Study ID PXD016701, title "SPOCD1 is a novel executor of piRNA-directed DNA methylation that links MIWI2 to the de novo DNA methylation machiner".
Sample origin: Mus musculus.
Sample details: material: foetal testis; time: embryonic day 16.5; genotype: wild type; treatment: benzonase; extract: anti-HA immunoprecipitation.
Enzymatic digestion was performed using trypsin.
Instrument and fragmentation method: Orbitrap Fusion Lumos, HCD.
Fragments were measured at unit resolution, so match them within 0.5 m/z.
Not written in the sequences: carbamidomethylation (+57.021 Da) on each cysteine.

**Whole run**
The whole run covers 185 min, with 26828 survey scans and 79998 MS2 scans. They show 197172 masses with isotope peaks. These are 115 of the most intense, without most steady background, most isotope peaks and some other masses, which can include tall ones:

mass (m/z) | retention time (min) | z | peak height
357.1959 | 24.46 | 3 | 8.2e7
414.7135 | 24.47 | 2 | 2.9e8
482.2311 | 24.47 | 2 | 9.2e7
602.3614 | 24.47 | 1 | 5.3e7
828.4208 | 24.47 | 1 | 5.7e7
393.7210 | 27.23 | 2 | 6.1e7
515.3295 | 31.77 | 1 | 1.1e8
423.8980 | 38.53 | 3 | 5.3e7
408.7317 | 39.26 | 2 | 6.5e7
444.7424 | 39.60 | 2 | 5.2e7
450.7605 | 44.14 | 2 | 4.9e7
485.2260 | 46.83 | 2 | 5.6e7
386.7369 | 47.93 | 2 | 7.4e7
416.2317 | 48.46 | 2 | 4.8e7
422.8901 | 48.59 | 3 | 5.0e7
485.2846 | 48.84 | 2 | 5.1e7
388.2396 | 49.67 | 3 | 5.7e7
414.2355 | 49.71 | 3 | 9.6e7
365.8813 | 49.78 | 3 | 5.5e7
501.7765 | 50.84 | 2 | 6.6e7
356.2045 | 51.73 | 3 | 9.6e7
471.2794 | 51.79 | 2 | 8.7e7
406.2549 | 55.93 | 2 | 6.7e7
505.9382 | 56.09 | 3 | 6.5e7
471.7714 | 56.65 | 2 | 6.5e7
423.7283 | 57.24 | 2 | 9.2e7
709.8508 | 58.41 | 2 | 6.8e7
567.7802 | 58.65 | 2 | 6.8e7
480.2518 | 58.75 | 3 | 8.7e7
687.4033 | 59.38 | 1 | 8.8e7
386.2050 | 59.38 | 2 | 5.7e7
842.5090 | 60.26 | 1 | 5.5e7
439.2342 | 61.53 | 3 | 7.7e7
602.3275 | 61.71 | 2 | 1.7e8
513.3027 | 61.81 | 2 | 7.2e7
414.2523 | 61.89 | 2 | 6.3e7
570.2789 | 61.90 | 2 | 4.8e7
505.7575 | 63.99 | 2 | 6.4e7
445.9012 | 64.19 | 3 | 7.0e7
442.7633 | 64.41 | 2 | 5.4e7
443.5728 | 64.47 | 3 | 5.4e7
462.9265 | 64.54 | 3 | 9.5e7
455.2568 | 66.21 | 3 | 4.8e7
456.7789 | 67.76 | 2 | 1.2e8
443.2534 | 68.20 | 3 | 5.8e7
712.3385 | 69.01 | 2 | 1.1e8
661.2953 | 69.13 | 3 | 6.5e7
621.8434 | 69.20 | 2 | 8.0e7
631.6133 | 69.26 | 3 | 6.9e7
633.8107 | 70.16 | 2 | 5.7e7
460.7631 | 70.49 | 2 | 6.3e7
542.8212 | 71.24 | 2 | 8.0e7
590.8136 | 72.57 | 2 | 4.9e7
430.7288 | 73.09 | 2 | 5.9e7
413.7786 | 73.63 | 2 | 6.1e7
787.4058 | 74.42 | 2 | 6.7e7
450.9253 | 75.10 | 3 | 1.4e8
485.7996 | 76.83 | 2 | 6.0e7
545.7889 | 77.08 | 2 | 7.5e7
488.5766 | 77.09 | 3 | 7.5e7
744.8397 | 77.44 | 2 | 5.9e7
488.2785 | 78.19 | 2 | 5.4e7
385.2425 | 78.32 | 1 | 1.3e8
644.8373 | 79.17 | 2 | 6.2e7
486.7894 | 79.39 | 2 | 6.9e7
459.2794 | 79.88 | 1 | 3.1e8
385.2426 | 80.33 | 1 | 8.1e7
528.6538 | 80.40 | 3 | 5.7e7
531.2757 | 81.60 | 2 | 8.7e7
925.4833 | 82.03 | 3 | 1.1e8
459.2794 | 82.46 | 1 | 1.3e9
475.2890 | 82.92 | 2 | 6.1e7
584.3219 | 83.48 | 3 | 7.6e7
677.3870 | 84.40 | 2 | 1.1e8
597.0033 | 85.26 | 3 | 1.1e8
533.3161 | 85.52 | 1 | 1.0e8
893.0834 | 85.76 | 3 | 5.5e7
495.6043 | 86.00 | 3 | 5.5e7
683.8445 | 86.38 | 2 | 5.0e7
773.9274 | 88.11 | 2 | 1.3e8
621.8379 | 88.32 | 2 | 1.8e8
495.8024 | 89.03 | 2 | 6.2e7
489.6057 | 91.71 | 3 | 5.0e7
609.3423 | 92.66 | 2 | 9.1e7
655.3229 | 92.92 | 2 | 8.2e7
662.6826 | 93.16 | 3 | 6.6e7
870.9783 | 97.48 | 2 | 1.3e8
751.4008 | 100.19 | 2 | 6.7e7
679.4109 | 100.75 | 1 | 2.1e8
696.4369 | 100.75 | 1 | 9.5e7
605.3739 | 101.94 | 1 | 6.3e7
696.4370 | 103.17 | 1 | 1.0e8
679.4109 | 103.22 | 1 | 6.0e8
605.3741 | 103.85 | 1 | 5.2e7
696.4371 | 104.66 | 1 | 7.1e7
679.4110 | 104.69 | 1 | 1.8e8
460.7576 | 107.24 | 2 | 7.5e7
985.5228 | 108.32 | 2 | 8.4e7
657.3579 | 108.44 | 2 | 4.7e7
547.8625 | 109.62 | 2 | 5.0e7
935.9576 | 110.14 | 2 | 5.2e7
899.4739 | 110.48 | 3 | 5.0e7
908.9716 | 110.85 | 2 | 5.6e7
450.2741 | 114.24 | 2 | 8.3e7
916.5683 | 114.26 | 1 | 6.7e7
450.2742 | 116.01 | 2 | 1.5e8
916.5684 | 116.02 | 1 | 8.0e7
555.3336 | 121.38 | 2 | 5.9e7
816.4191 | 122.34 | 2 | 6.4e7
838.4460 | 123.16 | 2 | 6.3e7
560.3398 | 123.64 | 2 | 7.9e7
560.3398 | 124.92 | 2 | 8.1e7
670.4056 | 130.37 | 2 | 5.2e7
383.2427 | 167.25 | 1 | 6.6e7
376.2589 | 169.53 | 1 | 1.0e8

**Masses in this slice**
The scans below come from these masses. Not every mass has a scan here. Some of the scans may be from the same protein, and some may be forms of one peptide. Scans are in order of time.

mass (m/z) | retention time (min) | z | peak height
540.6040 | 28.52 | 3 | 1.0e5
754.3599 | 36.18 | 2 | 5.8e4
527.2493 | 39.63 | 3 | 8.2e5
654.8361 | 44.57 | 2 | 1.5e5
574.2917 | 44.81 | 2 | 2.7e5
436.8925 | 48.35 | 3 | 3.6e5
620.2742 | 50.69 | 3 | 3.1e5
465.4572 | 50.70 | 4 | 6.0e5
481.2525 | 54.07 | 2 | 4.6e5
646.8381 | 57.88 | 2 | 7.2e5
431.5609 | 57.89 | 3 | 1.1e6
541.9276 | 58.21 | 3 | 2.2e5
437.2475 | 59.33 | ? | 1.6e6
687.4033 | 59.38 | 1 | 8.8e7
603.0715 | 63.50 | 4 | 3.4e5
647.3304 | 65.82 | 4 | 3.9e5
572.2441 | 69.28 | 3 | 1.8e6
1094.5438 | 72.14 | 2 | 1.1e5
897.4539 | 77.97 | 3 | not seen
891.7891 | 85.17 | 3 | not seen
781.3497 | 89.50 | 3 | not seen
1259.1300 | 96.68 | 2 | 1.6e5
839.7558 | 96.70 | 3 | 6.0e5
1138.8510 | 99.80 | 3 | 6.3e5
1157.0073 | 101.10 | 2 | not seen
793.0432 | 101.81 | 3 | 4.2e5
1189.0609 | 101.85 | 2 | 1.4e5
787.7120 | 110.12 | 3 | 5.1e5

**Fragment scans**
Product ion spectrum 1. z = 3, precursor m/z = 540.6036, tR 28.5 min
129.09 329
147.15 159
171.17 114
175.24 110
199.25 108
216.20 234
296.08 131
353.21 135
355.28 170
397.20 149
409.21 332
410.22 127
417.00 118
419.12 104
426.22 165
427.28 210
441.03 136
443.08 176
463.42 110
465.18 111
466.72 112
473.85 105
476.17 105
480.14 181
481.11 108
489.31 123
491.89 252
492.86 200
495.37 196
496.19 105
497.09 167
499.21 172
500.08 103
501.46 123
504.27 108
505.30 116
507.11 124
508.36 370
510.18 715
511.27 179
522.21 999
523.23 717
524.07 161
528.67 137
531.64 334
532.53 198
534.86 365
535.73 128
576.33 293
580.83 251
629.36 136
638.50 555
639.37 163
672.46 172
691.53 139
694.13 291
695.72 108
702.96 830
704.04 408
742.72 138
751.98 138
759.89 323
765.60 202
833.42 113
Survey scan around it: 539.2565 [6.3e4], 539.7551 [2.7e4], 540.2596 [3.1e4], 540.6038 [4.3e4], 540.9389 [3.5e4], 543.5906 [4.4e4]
Match: TNEDDVNKQSSVRK (confidence 99%)
Peak assignments: 147.15 = y1; 489.31 = y4; 576.33 = y5; 417.00 = y7^2+; 473.85 = y8^2+; 580.83 = y10^2+; 638.50 = y11^2+; 702.96 = y12^2+; 759.89 = y13^2+; 216.20 = b2; 129.09 = y1-H2O; 443.08 = b4-NH3; 534.86 = precursor-H2O^3+

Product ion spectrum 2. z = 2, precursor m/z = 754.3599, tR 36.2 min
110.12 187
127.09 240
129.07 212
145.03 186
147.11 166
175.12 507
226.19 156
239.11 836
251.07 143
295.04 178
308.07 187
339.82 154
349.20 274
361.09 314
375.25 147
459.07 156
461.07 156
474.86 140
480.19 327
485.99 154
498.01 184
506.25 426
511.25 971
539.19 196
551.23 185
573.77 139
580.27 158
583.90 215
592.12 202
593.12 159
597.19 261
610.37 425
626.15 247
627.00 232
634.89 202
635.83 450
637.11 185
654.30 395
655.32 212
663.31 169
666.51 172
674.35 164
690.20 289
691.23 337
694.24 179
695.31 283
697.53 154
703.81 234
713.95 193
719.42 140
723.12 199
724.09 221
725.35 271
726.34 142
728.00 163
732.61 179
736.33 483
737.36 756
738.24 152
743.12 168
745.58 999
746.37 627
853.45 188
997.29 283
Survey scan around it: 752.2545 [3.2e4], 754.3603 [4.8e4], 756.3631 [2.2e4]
Match: THTDSIKDNSSFR (confidence 99%)
Peak assignments: 175.12 = y1; 610.37 = y5; 725.35 = y6; 853.45 = y7; 703.81 = y12^2+; 239.11 = b2; 745.58 = precursor-H2O^2+; 110.12 = H immonium; 726.34 = y6 13C

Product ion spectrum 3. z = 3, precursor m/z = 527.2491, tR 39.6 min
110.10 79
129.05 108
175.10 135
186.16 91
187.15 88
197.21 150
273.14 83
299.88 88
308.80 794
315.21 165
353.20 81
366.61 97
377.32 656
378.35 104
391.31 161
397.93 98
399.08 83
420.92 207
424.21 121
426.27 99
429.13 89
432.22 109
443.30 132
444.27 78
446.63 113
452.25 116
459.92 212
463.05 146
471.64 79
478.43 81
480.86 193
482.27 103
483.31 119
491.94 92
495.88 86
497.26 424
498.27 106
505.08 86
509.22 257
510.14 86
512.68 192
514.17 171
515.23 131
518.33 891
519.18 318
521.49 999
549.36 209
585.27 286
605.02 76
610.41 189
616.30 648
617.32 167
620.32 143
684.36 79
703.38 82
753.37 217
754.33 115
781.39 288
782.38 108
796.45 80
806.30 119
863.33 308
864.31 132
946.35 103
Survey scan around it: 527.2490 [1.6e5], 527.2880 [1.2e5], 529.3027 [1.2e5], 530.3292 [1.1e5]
Match: (-17.03)-QLEEHGEGTPSKER (confidence 99%)
Peak assignments: 175.10 = y1; 616.30 = y5; 308.80 = y5^2+; 452.25 = y8^2+; 480.86 = y9^2+; 549.36 = y10^2+; 620.32 = b5; 806.30 = b7; 863.33 = b8; 703.38 = b13^2+; 471.64 = y9-H2O^2+; 605.02 = y11-H2O^2+; 432.22 = y3 or b8^2+; 521.49 = precursor-H2O^3+; 110.10 = H immonium; 617.32 = y5 13C; 864.31 = b8 13C

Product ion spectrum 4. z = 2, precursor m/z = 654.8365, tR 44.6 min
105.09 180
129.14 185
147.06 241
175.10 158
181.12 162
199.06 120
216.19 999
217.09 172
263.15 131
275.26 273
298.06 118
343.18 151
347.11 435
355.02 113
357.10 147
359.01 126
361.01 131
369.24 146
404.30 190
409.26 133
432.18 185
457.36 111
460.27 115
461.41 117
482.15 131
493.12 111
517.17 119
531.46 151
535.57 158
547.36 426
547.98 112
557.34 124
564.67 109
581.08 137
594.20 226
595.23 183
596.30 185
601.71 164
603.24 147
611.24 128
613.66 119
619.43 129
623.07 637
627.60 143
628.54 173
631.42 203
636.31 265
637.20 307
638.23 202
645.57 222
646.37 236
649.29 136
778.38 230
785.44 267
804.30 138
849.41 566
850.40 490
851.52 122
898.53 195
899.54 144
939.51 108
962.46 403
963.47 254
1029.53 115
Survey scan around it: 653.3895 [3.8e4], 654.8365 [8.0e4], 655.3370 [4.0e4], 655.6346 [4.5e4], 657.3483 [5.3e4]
Match: SQMLAM(+15.99)NIEKK (confidence 99%)
Peak assignments: 147.06 = y1; 275.26 = y2; 404.30 = y3; 517.17 = y4; 631.42 = y5; 778.38 = y6; 849.41 = y7; 962.46 = y8; 547.36 = y9^2+; 216.19 = b2; 347.11 = b3; 460.27 = b4; 199.06 = b2-NH3; 432.18 = a4; 963.47 = y8 13C

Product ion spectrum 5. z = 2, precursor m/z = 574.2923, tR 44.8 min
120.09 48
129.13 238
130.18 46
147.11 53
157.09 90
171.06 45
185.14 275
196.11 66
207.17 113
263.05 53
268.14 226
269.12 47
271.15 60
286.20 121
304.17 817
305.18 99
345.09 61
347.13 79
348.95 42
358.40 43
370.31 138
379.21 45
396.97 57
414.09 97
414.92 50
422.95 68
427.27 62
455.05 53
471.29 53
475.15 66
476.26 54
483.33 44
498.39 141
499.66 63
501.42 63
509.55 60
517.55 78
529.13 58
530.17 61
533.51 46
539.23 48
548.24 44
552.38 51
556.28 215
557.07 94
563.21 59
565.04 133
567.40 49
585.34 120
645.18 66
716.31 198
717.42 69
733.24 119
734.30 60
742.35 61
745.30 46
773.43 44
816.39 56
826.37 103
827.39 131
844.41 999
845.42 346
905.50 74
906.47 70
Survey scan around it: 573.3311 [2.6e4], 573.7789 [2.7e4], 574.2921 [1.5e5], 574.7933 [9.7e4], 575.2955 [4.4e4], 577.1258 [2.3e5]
Match: KAAVGASMQPST (confidence 99%)
Peak assignments: 120.09 = y1; 207.17 = y2; 304.17 = y3; 563.21 = y5; 271.15 = b3; 370.31 = b4; 427.27 = b5; 498.39 = b6; 585.34 = b7; 716.31 = b8; 844.41 = b9; 286.20 = y3-H2O; 567.40 = b7-H2O; 826.37 = b9-H2O; 827.39 = b9-NH3; 717.42 = b8 13C; 845.42 = b9 13C

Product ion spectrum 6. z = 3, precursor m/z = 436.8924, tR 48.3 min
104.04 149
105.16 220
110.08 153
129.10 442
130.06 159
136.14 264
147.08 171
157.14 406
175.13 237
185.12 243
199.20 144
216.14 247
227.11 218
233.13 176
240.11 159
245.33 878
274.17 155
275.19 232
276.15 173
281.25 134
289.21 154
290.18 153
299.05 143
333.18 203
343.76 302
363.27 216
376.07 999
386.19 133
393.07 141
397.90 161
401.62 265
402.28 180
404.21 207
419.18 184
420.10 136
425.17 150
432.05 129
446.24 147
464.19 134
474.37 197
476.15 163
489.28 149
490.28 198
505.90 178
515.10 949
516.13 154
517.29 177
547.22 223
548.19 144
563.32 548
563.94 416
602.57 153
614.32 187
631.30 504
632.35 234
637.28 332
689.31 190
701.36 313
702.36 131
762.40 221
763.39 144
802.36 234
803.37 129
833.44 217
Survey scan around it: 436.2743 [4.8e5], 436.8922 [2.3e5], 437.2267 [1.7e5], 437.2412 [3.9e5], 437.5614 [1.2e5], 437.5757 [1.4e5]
Same neutral mass as scan 4, at another charge, but 4 min later. A modification may sit on another residue here, which would move the fragments between the two sites. Shared peaks include that scan's b2, y1, y2, y3, y4 and y5.
Match: SQM(+15.99)LAMNIEKK (confidence 95%)
Peak assignments: 147.08 = y1; 275.19 = y2; 404.21 = y3; 517.29 = y4; 631.30 = y5; 762.40 = y6; 833.44 = y7; 216.14 = b2; 476.15 = b4; 547.22 = b5; 274.17 = b5^2+; 129.10 = y1-H2O; 386.19 = y3-H2O; 104.04 = M immonium; 632.35 = y5 13C

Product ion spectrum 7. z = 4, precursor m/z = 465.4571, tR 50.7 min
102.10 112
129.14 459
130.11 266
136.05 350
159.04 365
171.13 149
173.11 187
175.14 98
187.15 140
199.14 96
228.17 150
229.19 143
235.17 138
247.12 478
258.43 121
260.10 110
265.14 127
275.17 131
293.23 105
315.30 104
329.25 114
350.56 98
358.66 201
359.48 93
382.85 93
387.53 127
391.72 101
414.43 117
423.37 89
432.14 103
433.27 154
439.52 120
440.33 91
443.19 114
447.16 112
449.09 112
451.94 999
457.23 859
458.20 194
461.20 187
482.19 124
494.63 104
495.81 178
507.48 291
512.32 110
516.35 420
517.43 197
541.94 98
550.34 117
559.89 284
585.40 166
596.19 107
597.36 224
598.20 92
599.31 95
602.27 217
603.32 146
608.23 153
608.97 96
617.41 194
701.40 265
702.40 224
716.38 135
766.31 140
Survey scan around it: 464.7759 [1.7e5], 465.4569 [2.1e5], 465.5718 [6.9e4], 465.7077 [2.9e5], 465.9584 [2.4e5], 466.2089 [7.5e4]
Match: EYWM(+15.99)DSEGEMKPGRK (confidence 99%)
Peak assignments: 457.23 = y4; 585.40 = y5; 716.38 = y6; 423.37 = y7^2+; 451.94 = y8^2+; 516.35 = y9^2+; 559.89 = y10^2+; 617.41 = y11^2+; 129.14 = y1-H2O; 102.10 = a1; 265.14 = a2; 293.23 = b2 or y5^2+; 608.23 = b4-H2O or y11-H2O^2+; 136.05 = Y immonium; 159.04 = W immonium; 458.20 = y4 13C

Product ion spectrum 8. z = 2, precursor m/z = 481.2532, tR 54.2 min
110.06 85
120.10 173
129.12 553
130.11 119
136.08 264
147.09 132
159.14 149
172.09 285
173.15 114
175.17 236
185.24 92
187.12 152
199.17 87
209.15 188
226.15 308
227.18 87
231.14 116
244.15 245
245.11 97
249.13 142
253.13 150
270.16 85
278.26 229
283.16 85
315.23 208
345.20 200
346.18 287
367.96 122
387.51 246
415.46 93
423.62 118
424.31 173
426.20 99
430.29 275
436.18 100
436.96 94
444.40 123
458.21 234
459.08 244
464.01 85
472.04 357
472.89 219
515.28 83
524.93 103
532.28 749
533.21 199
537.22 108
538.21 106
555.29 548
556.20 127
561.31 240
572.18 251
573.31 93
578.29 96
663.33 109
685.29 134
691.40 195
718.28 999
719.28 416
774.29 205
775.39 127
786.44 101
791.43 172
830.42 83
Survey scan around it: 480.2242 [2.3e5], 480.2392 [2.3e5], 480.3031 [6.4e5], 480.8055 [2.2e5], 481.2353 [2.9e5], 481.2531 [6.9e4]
Match: EFIQEPAK (confidence 85%)
Peak assignments: 147.09 = y1; 315.23 = y3; 444.40 = y4; 572.18 = y5; 685.29 = y6; 129.12 = y1-H2O; 555.29 = y5-NH3; 249.13 = a2; 472.04 = precursor-H2O^2+; 120.10 = F immonium; 556.20 = y5-NH3 13C; 573.31 = y5 13C

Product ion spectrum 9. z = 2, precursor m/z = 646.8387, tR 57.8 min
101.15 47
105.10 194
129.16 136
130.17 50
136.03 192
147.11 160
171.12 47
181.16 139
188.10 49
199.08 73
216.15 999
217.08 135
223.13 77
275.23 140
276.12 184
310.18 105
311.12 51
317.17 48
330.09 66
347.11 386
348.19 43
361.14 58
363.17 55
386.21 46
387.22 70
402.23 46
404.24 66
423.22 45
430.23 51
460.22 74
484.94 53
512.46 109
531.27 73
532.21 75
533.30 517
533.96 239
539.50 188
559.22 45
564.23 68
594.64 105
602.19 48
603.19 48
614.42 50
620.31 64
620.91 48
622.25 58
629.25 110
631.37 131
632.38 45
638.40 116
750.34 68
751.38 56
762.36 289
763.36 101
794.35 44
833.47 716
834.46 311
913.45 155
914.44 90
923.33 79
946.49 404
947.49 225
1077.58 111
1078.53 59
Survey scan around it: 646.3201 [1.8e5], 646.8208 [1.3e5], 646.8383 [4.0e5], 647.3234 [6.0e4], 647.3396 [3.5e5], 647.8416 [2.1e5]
Against scan 6, this peptide measures about 15.99 Da lighter. Recurring here: scan 6's b2, y1, y2, y3, y5, y6 and y7. Shifted by that mass: scan 6's b4 to 460.22, b5 to 531.27.
Match: SQMLAMNIEKK (confidence 99%)
Peak assignments: 147.11 = y1; 275.23 = y2; 404.24 = y3; 631.37 = y5; 762.36 = y6; 833.47 = y7; 946.49 = y8; 1077.58 = y9; 539.50 = y9^2+; 216.15 = b2; 347.11 = b3; 460.22 = b4; 531.27 = b5; 129.16 = y1-H2O; 386.21 = y3-H2O; 387.22 = y3-NH3; 614.42 = y5-NH3; 199.08 = b2-NH3; 330.09 = b3-NH3; 188.10 = a2; 632.38 = y5 13C; 763.36 = y6 13C; 834.46 = y7 13C; 947.49 = y8 13C; 1078.53 = y9 13C

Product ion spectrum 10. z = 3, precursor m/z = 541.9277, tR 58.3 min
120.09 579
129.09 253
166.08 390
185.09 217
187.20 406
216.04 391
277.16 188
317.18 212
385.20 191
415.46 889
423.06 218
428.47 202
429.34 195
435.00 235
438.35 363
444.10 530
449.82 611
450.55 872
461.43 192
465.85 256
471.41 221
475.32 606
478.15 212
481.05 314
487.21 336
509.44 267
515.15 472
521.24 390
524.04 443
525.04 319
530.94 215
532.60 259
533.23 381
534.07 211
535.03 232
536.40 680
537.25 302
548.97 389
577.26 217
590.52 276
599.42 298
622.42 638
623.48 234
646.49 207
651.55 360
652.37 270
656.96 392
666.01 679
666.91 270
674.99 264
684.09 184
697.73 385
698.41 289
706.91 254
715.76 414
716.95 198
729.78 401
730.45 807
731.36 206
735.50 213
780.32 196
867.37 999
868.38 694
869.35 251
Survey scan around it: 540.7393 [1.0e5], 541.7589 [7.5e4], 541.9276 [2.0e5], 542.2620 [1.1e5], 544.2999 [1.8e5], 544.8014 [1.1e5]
Match: RLDSSRPHFM(+15.99)SQF (confidence 99%)
Peak assignments: 166.08 = y1; 533.23 = y8^2+; 577.26 = y9^2+; 385.20 = b3; 475.32 = b8^2+; 548.97 = b9^2+; 622.42 = b10^2+; 415.46 = b10^3+; 666.01 = b11^2+; 729.78 = b12^2+; 487.21 = b12^3+; 277.16 = y2-NH3; 129.09 = a1; 120.09 = F immonium

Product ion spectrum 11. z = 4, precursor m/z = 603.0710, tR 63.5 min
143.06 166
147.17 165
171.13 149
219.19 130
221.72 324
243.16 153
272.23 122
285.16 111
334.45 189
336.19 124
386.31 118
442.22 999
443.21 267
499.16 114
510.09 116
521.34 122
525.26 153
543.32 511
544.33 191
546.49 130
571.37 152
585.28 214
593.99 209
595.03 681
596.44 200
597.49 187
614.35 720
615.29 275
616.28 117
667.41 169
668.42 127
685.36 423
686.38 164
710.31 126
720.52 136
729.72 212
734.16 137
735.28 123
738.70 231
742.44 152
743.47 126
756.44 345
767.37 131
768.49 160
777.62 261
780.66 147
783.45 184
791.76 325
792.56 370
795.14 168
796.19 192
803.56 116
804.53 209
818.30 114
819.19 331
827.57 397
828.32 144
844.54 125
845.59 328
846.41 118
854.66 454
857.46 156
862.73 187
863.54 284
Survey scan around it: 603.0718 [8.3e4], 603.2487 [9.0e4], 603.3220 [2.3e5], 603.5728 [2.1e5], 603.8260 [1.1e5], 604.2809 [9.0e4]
Match: RQPGLQRPGPGAGGPTGRPEGGGPR (confidence 90%)
Peak assignments: 272.23 = y2; 386.31 = y4; 710.31 = y16^2+; 285.16 = b2

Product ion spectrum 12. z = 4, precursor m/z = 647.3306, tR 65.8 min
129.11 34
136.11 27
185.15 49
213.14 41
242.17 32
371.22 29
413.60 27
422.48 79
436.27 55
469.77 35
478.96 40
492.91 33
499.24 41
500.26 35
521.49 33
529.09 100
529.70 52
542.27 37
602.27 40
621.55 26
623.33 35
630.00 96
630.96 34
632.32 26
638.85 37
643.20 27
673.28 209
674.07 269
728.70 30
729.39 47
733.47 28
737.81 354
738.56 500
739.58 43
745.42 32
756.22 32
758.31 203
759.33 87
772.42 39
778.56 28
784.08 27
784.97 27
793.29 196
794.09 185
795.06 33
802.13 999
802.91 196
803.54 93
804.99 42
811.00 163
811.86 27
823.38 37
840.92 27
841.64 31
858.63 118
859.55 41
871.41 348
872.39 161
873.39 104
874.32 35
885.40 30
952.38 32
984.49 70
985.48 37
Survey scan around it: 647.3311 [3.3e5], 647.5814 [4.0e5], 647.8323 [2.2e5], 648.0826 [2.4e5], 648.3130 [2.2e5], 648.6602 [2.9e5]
Match: GVSRNEDLLQESSRPGQAYQVPR (confidence 99%)
Peak assignments: 371.22 = y3; 499.24 = y4; 733.47 = y6; 630.00 = y11^2+; 673.28 = y12^2+; 737.81 = y13^2+; 802.13 = y14^2+; 858.63 = y15^2+; 811.00 = y21^3+; 758.31 = b7; 871.41 = b8; 984.49 = b9; 529.09 = y14-H2O^3+; 129.11 = a2; 793.29 = y14-H2O^2+ or y14-NH3^2+; 136.11 = Y immonium; 759.33 = b7 13C; 872.39 = b8 13C; 985.48 = b9 13C

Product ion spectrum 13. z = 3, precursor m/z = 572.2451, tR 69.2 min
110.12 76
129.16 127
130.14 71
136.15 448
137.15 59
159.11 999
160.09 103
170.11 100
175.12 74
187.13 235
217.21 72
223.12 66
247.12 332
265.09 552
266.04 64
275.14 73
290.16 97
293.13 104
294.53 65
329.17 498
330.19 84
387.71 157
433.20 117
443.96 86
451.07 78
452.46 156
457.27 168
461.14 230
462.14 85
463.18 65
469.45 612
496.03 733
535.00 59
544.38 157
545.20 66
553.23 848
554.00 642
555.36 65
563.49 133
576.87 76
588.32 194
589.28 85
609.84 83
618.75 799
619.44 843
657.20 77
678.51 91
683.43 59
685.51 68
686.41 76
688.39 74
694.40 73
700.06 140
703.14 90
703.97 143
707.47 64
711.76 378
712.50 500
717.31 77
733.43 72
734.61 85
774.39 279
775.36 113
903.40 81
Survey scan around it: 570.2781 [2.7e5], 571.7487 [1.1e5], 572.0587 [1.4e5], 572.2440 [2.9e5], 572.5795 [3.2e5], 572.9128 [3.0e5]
Match: EYWMDSEGEMKPGR (confidence 99%)
Peak assignments: 175.12 = y1; 329.17 = y3; 457.27 = y4; 588.32 = y5; 717.31 = y6; 774.39 = y7; 387.71 = y7^2+; 903.40 = y8; 452.46 = y8^2+; 496.03 = y9^2+; 553.23 = y10^2+; 618.75 = y11^2+; 711.76 = y12^2+; 293.13 = b2; 544.38 = y10-H2O^2+; 275.14 = b2-H2O; 461.14 = b3-H2O; 555.36 = b9-H2O^2+; 733.43 = b12-H2O^2+; 265.09 = a2; 451.07 = a3; 136.15 = Y immonium; 159.11 = W immonium; 462.14 = b3-H2O 13C; 589.28 = y5 13C; 775.36 = y7 13C

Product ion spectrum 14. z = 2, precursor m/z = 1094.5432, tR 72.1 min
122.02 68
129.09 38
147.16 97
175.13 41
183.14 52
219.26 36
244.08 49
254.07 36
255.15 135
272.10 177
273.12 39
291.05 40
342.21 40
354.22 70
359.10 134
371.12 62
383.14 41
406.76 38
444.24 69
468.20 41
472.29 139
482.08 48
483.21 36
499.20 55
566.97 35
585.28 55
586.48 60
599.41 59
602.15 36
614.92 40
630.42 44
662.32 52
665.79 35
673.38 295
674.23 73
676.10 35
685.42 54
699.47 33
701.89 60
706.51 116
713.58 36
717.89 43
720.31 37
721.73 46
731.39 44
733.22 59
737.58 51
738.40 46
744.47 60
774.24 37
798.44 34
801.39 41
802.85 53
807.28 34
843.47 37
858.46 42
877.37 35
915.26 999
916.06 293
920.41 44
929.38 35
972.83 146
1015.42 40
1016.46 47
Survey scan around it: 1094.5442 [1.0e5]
Match: NEDLLQESSRPGQAYQVPR picked at isotope +1 (confidence 99%)
Peak assignments: 175.13 = y1; 272.10 = y2; 371.12 = y3; 499.20 = y4; 662.32 = y5; 733.22 = y6; 1015.42 = y9; 673.38 = y12^2+; 915.26 = y16^2+; 972.83 = y17^2+; 244.08 = b2; 359.10 = b3; 472.29 = b4; 585.28 = b5; 929.38 = b8; 1016.46 = b9; 254.07 = y2-H2O; 255.15 = y2-NH3; 354.22 = y3-NH3; 843.47 = y7-H2O; 444.24 = a4; 685.42 = a6

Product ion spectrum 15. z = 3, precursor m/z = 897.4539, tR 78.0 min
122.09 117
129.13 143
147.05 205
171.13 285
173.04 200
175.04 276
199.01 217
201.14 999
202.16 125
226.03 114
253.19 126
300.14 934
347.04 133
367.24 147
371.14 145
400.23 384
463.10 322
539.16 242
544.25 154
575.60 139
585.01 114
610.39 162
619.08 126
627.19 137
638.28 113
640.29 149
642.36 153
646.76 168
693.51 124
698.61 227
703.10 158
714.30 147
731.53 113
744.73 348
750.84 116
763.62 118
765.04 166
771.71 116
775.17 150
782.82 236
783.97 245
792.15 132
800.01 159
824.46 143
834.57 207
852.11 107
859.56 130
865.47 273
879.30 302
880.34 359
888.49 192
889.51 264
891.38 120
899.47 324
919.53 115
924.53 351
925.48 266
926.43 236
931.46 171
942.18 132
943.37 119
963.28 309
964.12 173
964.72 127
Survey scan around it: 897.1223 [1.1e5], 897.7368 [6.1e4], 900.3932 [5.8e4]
Match: AEVVPTPAPQTDAM(+15.99)DPEPLSQVPKR picked at isotope +1 (confidence 90%)
Peak assignments: 175.04 = y1; 400.23 = y3; 714.30 = y6; 924.53 = y8; 463.10 = y8^2+; 800.01 = y14^2+; 963.28 = y17^2+; 201.14 = b2; 300.14 = b3; 173.04 = a2; 891.38 = precursor-H2O^3+; 925.48 = y8 13C

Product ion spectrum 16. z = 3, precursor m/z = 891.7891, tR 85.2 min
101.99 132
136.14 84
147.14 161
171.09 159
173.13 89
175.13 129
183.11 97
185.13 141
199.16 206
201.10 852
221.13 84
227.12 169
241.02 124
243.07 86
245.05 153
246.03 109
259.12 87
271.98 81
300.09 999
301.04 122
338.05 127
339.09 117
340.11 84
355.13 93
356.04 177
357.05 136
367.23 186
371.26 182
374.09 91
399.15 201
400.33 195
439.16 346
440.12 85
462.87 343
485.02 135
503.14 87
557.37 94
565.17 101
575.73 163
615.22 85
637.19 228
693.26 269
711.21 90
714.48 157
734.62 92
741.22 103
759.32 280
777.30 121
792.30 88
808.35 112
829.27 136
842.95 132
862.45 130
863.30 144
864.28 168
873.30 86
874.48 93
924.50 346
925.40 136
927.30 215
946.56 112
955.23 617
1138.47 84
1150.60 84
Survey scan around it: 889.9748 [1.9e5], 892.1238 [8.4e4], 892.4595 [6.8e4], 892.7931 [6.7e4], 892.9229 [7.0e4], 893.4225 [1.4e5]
Match: AEVVPTPAPQTDAMDPEPLSQVPKR (confidence 99%)
Peak assignments: 175.13 = y1; 714.48 = y6; 924.50 = y8; 462.87 = y8^2+; 1150.60 = y10; 734.62 = y13^2+; 955.23 = y17^2+; 201.10 = b2; 300.09 = b3; 399.15 = b4; 862.45 = b9; 173.13 = a2; 792.30 = y22^3+ or y14^2+; 925.40 = y8 13C

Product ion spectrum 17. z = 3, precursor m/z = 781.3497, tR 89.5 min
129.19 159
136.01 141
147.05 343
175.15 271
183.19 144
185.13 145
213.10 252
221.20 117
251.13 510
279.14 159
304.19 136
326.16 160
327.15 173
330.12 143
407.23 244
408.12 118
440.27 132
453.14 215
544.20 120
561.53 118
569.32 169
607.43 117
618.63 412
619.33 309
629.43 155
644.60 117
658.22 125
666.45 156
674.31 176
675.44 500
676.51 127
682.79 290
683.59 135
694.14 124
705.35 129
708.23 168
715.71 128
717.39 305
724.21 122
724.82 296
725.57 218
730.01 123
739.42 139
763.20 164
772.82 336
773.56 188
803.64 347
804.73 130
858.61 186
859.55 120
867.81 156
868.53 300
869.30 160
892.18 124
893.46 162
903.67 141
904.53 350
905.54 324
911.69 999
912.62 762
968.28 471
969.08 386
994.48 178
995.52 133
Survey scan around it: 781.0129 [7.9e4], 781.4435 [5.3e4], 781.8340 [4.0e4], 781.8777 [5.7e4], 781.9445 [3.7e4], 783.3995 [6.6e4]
Match: DYQLSEEEARVEALCDEER picked at isotope +1 (confidence 99%)
Peak assignments: 175.15 = y1; 304.19 = y2; 708.23 = y5; 674.31 = y11^2+; 803.64 = y13^2+; 867.81 = y14^2+; 911.69 = y15^2+; 968.28 = y16^2+; 279.14 = b2; 407.23 = b3; 607.43 = b5; 994.48 = b8; 725.57 = b12^2+; 251.13 = a2; 136.01 = Y immonium; 995.52 = b8 13C

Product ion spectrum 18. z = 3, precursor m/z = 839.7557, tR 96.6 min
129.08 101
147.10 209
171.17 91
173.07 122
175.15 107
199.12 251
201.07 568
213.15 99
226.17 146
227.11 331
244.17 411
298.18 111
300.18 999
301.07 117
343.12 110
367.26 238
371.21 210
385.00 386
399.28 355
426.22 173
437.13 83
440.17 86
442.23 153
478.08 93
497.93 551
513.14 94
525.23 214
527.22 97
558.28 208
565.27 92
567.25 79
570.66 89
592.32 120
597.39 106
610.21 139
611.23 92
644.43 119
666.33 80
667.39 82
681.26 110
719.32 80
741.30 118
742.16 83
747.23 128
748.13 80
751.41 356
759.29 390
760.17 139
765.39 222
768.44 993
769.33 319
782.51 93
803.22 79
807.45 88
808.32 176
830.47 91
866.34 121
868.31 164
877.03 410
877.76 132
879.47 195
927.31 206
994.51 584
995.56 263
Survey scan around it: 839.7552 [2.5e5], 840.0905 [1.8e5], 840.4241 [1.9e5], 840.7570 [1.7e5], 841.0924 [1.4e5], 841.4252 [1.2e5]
Relative to scan 16, the neutral mass is about 156.10 Da lighter. Shared peaks include that scan's b2, b3 and b4. Shifted by that mass, divided by the ion's charge: scan 16's y6 to 558.28 (y5 here), y8 to 768.44 (y7 here), y8^2+ to 385.00 (y7^2+ here), y10 to 994.51 (y9 here), y17^2+ to 877.03 (y16^2+ here).
Match: AEVVPTPAPQTDAMDPEPLSQVPK (confidence 90%)
Peak assignments: 147.10 = y1; 244.17 = y2; 343.12 = y3; 558.28 = y5; 768.44 = y7; 385.00 = y7^2+; 994.51 = y9; 497.93 = y9^2+; 877.03 = y16^2+; 201.07 = b2; 300.18 = b3; 399.28 = b4; 597.39 = b6; 765.39 = b8; 129.08 = y1-H2O; 226.17 = y2-H2O; 227.11 = y2-NH3; 751.41 = y7-NH3; 879.47 = y8-H2O; 866.34 = b17-H2O^2+; 173.07 = a2; 371.21 = a4; 666.33 = a7; 769.33 = y7 13C; 995.56 = y9 13C

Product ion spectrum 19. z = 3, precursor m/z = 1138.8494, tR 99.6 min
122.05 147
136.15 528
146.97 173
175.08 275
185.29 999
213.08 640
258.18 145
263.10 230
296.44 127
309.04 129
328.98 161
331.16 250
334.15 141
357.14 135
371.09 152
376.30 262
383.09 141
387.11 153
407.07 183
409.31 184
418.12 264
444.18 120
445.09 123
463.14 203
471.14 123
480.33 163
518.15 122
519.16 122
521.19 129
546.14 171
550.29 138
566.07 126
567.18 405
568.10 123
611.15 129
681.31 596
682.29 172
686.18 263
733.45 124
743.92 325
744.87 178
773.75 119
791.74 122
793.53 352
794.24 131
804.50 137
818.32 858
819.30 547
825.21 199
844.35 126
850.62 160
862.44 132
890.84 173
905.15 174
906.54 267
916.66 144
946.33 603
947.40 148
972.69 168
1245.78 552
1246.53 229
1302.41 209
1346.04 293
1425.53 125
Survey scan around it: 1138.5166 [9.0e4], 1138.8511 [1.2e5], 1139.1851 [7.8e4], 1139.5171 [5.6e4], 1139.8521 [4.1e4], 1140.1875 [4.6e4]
Match: LVYSTCSLCQEENEDVVQEALQHNSGTFR picked at isotope +1 (confidence 85%)
Peak assignments: 175.08 = y1; 480.33 = y4; 567.18 = y5; 681.31 = y6; 818.32 = y7; 946.33 = y8; 743.92 = y13^2+; 793.53 = y14^2+; 972.69 = y17^2+; 1245.78 = y21^2+; 1302.41 = y22^2+; 1346.04 = y23^2+; 1425.53 = y24^2+; 213.08 = b2; 463.14 = b4; 445.09 = b4-H2O; 546.14 = b5-H2O; 136.15 = Y immonium; 568.10 = y5 13C; 682.29 = y6 13C; 819.30 = y7 13C; 947.40 = y8 13C

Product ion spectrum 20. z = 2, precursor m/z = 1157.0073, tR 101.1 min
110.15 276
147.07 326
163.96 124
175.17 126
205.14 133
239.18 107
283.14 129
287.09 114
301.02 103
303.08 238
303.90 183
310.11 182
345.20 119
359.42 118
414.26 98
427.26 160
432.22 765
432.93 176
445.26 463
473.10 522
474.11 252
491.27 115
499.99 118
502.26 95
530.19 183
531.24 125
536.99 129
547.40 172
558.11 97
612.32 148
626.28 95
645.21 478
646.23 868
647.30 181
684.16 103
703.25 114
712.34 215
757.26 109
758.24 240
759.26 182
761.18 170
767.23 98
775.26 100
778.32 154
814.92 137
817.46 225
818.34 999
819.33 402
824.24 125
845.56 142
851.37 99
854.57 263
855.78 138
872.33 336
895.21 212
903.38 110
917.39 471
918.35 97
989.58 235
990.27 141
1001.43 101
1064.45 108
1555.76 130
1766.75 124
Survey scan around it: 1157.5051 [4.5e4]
Match: N(+0.98)GYHGDLNETFFVGDVDEGAR (confidence 95%)
Peak assignments: 175.17 = y1; 303.08 = y3; 432.22 = y4; 646.23 = y6; 761.18 = y7; 818.34 = y8; 917.39 = y9; 1064.45 = y10; 1555.76 = y14; 778.32 = y14^2+; 989.58 = y18^2+; 473.10 = b4; 530.19 = b5; 645.21 = b6; 758.24 = b7; 872.33 = b8; 1001.43 = b9; 1766.75 = b16; 414.26 = y4-H2O; 712.34 = y13-H2O^2+; 502.26 = a5; 110.15 = H immonium; 647.30 = y6 13C; 819.33 = y8 13C; 918.35 = y9 13C

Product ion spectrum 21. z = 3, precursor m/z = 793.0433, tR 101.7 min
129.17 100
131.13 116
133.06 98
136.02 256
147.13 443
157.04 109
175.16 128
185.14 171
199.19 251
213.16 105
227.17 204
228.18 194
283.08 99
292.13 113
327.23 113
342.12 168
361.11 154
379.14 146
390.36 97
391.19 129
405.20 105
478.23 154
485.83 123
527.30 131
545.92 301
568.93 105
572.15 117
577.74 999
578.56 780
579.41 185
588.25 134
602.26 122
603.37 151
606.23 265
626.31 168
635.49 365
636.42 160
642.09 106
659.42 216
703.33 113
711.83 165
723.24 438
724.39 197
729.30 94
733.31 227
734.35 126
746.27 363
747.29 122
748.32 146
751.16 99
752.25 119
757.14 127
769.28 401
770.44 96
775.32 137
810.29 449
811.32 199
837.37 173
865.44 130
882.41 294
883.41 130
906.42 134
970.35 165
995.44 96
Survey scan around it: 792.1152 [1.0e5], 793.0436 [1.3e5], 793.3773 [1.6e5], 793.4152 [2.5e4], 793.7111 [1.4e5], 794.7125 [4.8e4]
Match: YSQVQYILLDPSCSGSGM(+15.99)LSR (confidence 99%)
Peak assignments: 175.16 = y1; 723.24 = y7; 810.29 = y8; 970.35 = y9; 485.83 = y9^2+; 577.74 = y11^2+; 635.49 = y12^2+; 748.32 = y14^2+; 379.14 = b3; 478.23 = b4; 606.23 = b5; 769.28 = b6; 882.41 = b7; 995.44 = b8; 157.04 = y1-H2O; 361.11 = b3-H2O; 588.25 = b5-H2O; 752.25 = b6-NH3; 603.37 = b10-H2O^2+; 136.02 = Y immonium; 724.39 = y7 13C; 770.44 = b6 13C; 811.32 = y8 13C; 883.41 = b7 13C

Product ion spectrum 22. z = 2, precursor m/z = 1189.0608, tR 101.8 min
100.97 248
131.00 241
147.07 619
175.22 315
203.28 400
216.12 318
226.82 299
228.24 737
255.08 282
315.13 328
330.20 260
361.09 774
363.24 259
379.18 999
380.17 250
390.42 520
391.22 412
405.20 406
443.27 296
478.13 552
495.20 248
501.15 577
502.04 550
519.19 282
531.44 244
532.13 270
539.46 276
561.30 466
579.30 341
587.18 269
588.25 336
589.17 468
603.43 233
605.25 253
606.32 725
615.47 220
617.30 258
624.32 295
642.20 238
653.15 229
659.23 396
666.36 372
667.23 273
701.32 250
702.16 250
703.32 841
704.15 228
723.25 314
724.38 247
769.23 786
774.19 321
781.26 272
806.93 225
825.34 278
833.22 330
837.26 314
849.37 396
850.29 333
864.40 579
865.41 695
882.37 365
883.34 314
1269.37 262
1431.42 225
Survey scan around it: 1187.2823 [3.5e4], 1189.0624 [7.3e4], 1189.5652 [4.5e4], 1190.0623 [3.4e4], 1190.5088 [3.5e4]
Same neutral mass as scan 21, at another charge and at about the same time. The peaks in common include scan 21's b3, b4, b5, b6, b7, y1 and y7.
Match: YSQVQYILLDPSCSGSGM(+15.99)LSR (confidence 99%)
Peak assignments: 175.22 = y1; 579.30 = y5; 666.36 = y6; 723.25 = y7; 379.18 = b3; 478.13 = b4; 606.32 = b5; 769.23 = b6; 882.37 = b7; 361.09 = b3-H2O; 588.25 = b5-H2O; 589.17 = b5-NH3; 864.40 = b7-H2O; 865.41 = b7-NH3; 380.17 = b3 13C

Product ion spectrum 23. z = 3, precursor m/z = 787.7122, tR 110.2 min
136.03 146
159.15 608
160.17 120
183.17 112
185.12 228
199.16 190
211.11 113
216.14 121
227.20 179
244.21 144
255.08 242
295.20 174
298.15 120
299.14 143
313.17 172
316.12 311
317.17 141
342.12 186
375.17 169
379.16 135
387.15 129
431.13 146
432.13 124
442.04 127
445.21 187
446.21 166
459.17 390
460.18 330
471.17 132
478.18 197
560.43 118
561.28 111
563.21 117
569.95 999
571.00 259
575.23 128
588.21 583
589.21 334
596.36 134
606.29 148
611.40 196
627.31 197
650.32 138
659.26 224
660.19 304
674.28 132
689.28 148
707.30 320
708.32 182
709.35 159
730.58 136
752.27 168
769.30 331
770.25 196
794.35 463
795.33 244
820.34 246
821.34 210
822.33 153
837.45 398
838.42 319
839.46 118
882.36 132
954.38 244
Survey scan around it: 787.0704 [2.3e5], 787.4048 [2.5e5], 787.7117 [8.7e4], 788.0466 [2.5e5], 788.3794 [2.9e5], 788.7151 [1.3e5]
Relative to scan 22, the neutral mass is about 15.99 Da lighter. The peaks in common include scan 22's b3, b4, b5, b6 and b7. Shifted by that mass: scan 22's y5 to 563.21, y6 to 650.32, y7 to 707.30.
Match: YSQVQYILLDPSCSGSGMLSR (confidence 99%)
Peak assignments: 375.17 = y3; 563.21 = y5; 650.32 = y6; 707.30 = y7; 794.35 = y8; 954.38 = y9; 569.95 = y11^2+; 627.31 = y12^2+; 379.16 = b3; 478.18 = b4; 606.29 = b5; 769.30 = b6; 882.36 = b7; 689.28 = y7-H2O; 588.21 = b5-H2O; 752.27 = b6-NH3; 136.03 = Y immonium; 708.32 = y7 13C; 770.25 = b6 13C; 795.33 = y8 13C

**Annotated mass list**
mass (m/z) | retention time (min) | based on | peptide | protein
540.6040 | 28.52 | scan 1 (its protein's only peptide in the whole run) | TNEDDVNKQSSVRK | Uncharacterized protein KIAA1143 homolog (Q8K039) (rests on one peptide)
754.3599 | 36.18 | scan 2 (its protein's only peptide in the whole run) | THTDSIKDNSSFR | Eif4e2 (rests on one peptide)
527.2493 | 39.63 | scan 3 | (-17.03)-QLEEHGEGTPSKER | Nsun5
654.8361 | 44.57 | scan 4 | SQMLAM(+15.99)NIEKK | Eif3e
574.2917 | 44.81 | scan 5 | KAAVGASMQPST | Nsun5
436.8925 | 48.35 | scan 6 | SQM(+15.99)LAMNIEKK | Eif3e
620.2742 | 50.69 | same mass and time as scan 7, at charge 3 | EYWM(+15.99)DSEGEMKPGRK | Sub1
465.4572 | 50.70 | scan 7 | EYWM(+15.99)DSEGEMKPGRK | Sub1
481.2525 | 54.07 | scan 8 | EFIQEPAK | -
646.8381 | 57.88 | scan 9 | SQMLAMNIEKK | Eif3e
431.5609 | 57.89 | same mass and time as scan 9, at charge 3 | SQMLAMNIEKK | Eif3e
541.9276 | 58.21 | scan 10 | RLDSSRPHFM(+15.99)SQF | Metap1
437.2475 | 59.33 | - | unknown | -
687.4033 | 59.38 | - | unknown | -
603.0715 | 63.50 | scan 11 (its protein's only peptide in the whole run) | RQPGLQRPGPGAGGPTGRPEGGGPR | Itpkc (rests on one peptide)
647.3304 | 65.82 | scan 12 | GVSRNEDLLQESSRPGQAYQVPR | Nsun5
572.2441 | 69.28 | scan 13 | EYWMDSEGEMKPGR | Sub1
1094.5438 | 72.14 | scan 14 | NEDLLQESSRPGQAYQVPR picked at isotope +1 | Nsun5
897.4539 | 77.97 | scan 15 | AEVVPTPAPQTDAM(+15.99)DPEPLSQVPKR picked at isotope +1 | Nsun5
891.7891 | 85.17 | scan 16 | AEVVPTPAPQTDAMDPEPLSQVPKR | Nsun5
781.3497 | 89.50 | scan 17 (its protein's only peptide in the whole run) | DYQLSEEEARVEALCDEER picked at isotope +1 | Sfswap (rests on one peptide)
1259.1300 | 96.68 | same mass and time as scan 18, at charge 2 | AEVVPTPAPQTDAMDPEPLSQVPK | Nsun5
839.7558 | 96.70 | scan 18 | AEVVPTPAPQTDAMDPEPLSQVPK | Nsun5
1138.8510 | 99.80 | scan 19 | LVYSTCSLCQEENEDVVQEALQHNSGTFR picked at isotope +1 | Nsun5
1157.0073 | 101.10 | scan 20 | N(+0.98)GYHGDLNETFFVGDVDEGAR | Metap1
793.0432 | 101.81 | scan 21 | YSQVQYILLDPSCSGSGM(+15.99)LSR | Nsun5
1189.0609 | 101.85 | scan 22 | YSQVQYILLDPSCSGSGM(+15.99)LSR | Nsun5
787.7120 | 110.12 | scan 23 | YSQVQYILLDPSCSGSGMLSR | Nsun5

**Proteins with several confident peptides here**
- Scans 3, 5, 12, 14, 15, 16, 18, 19, 21, 22 and 23: 8 peptides of 28S rRNA (cytosine-C(5))-methyltransferase (Nsun5, Q8K4F6). These scans cover residues 114-136, 296-330, 354-382, 425-449 and 454-465 of its 465 residues.
- Scans 7 and 13: 2 peptides of Activated RNA polymerase II transcriptional coactivator p15 (Sub1, P11031). These scans cover residues 87-101 of its 127 residues.
- Scans 10 and 20: 2 peptides of Methionine aminopeptidase 1 (Metap1, Q8BP48). These scans cover residues 226-246 and 374-386 of its 386 residues.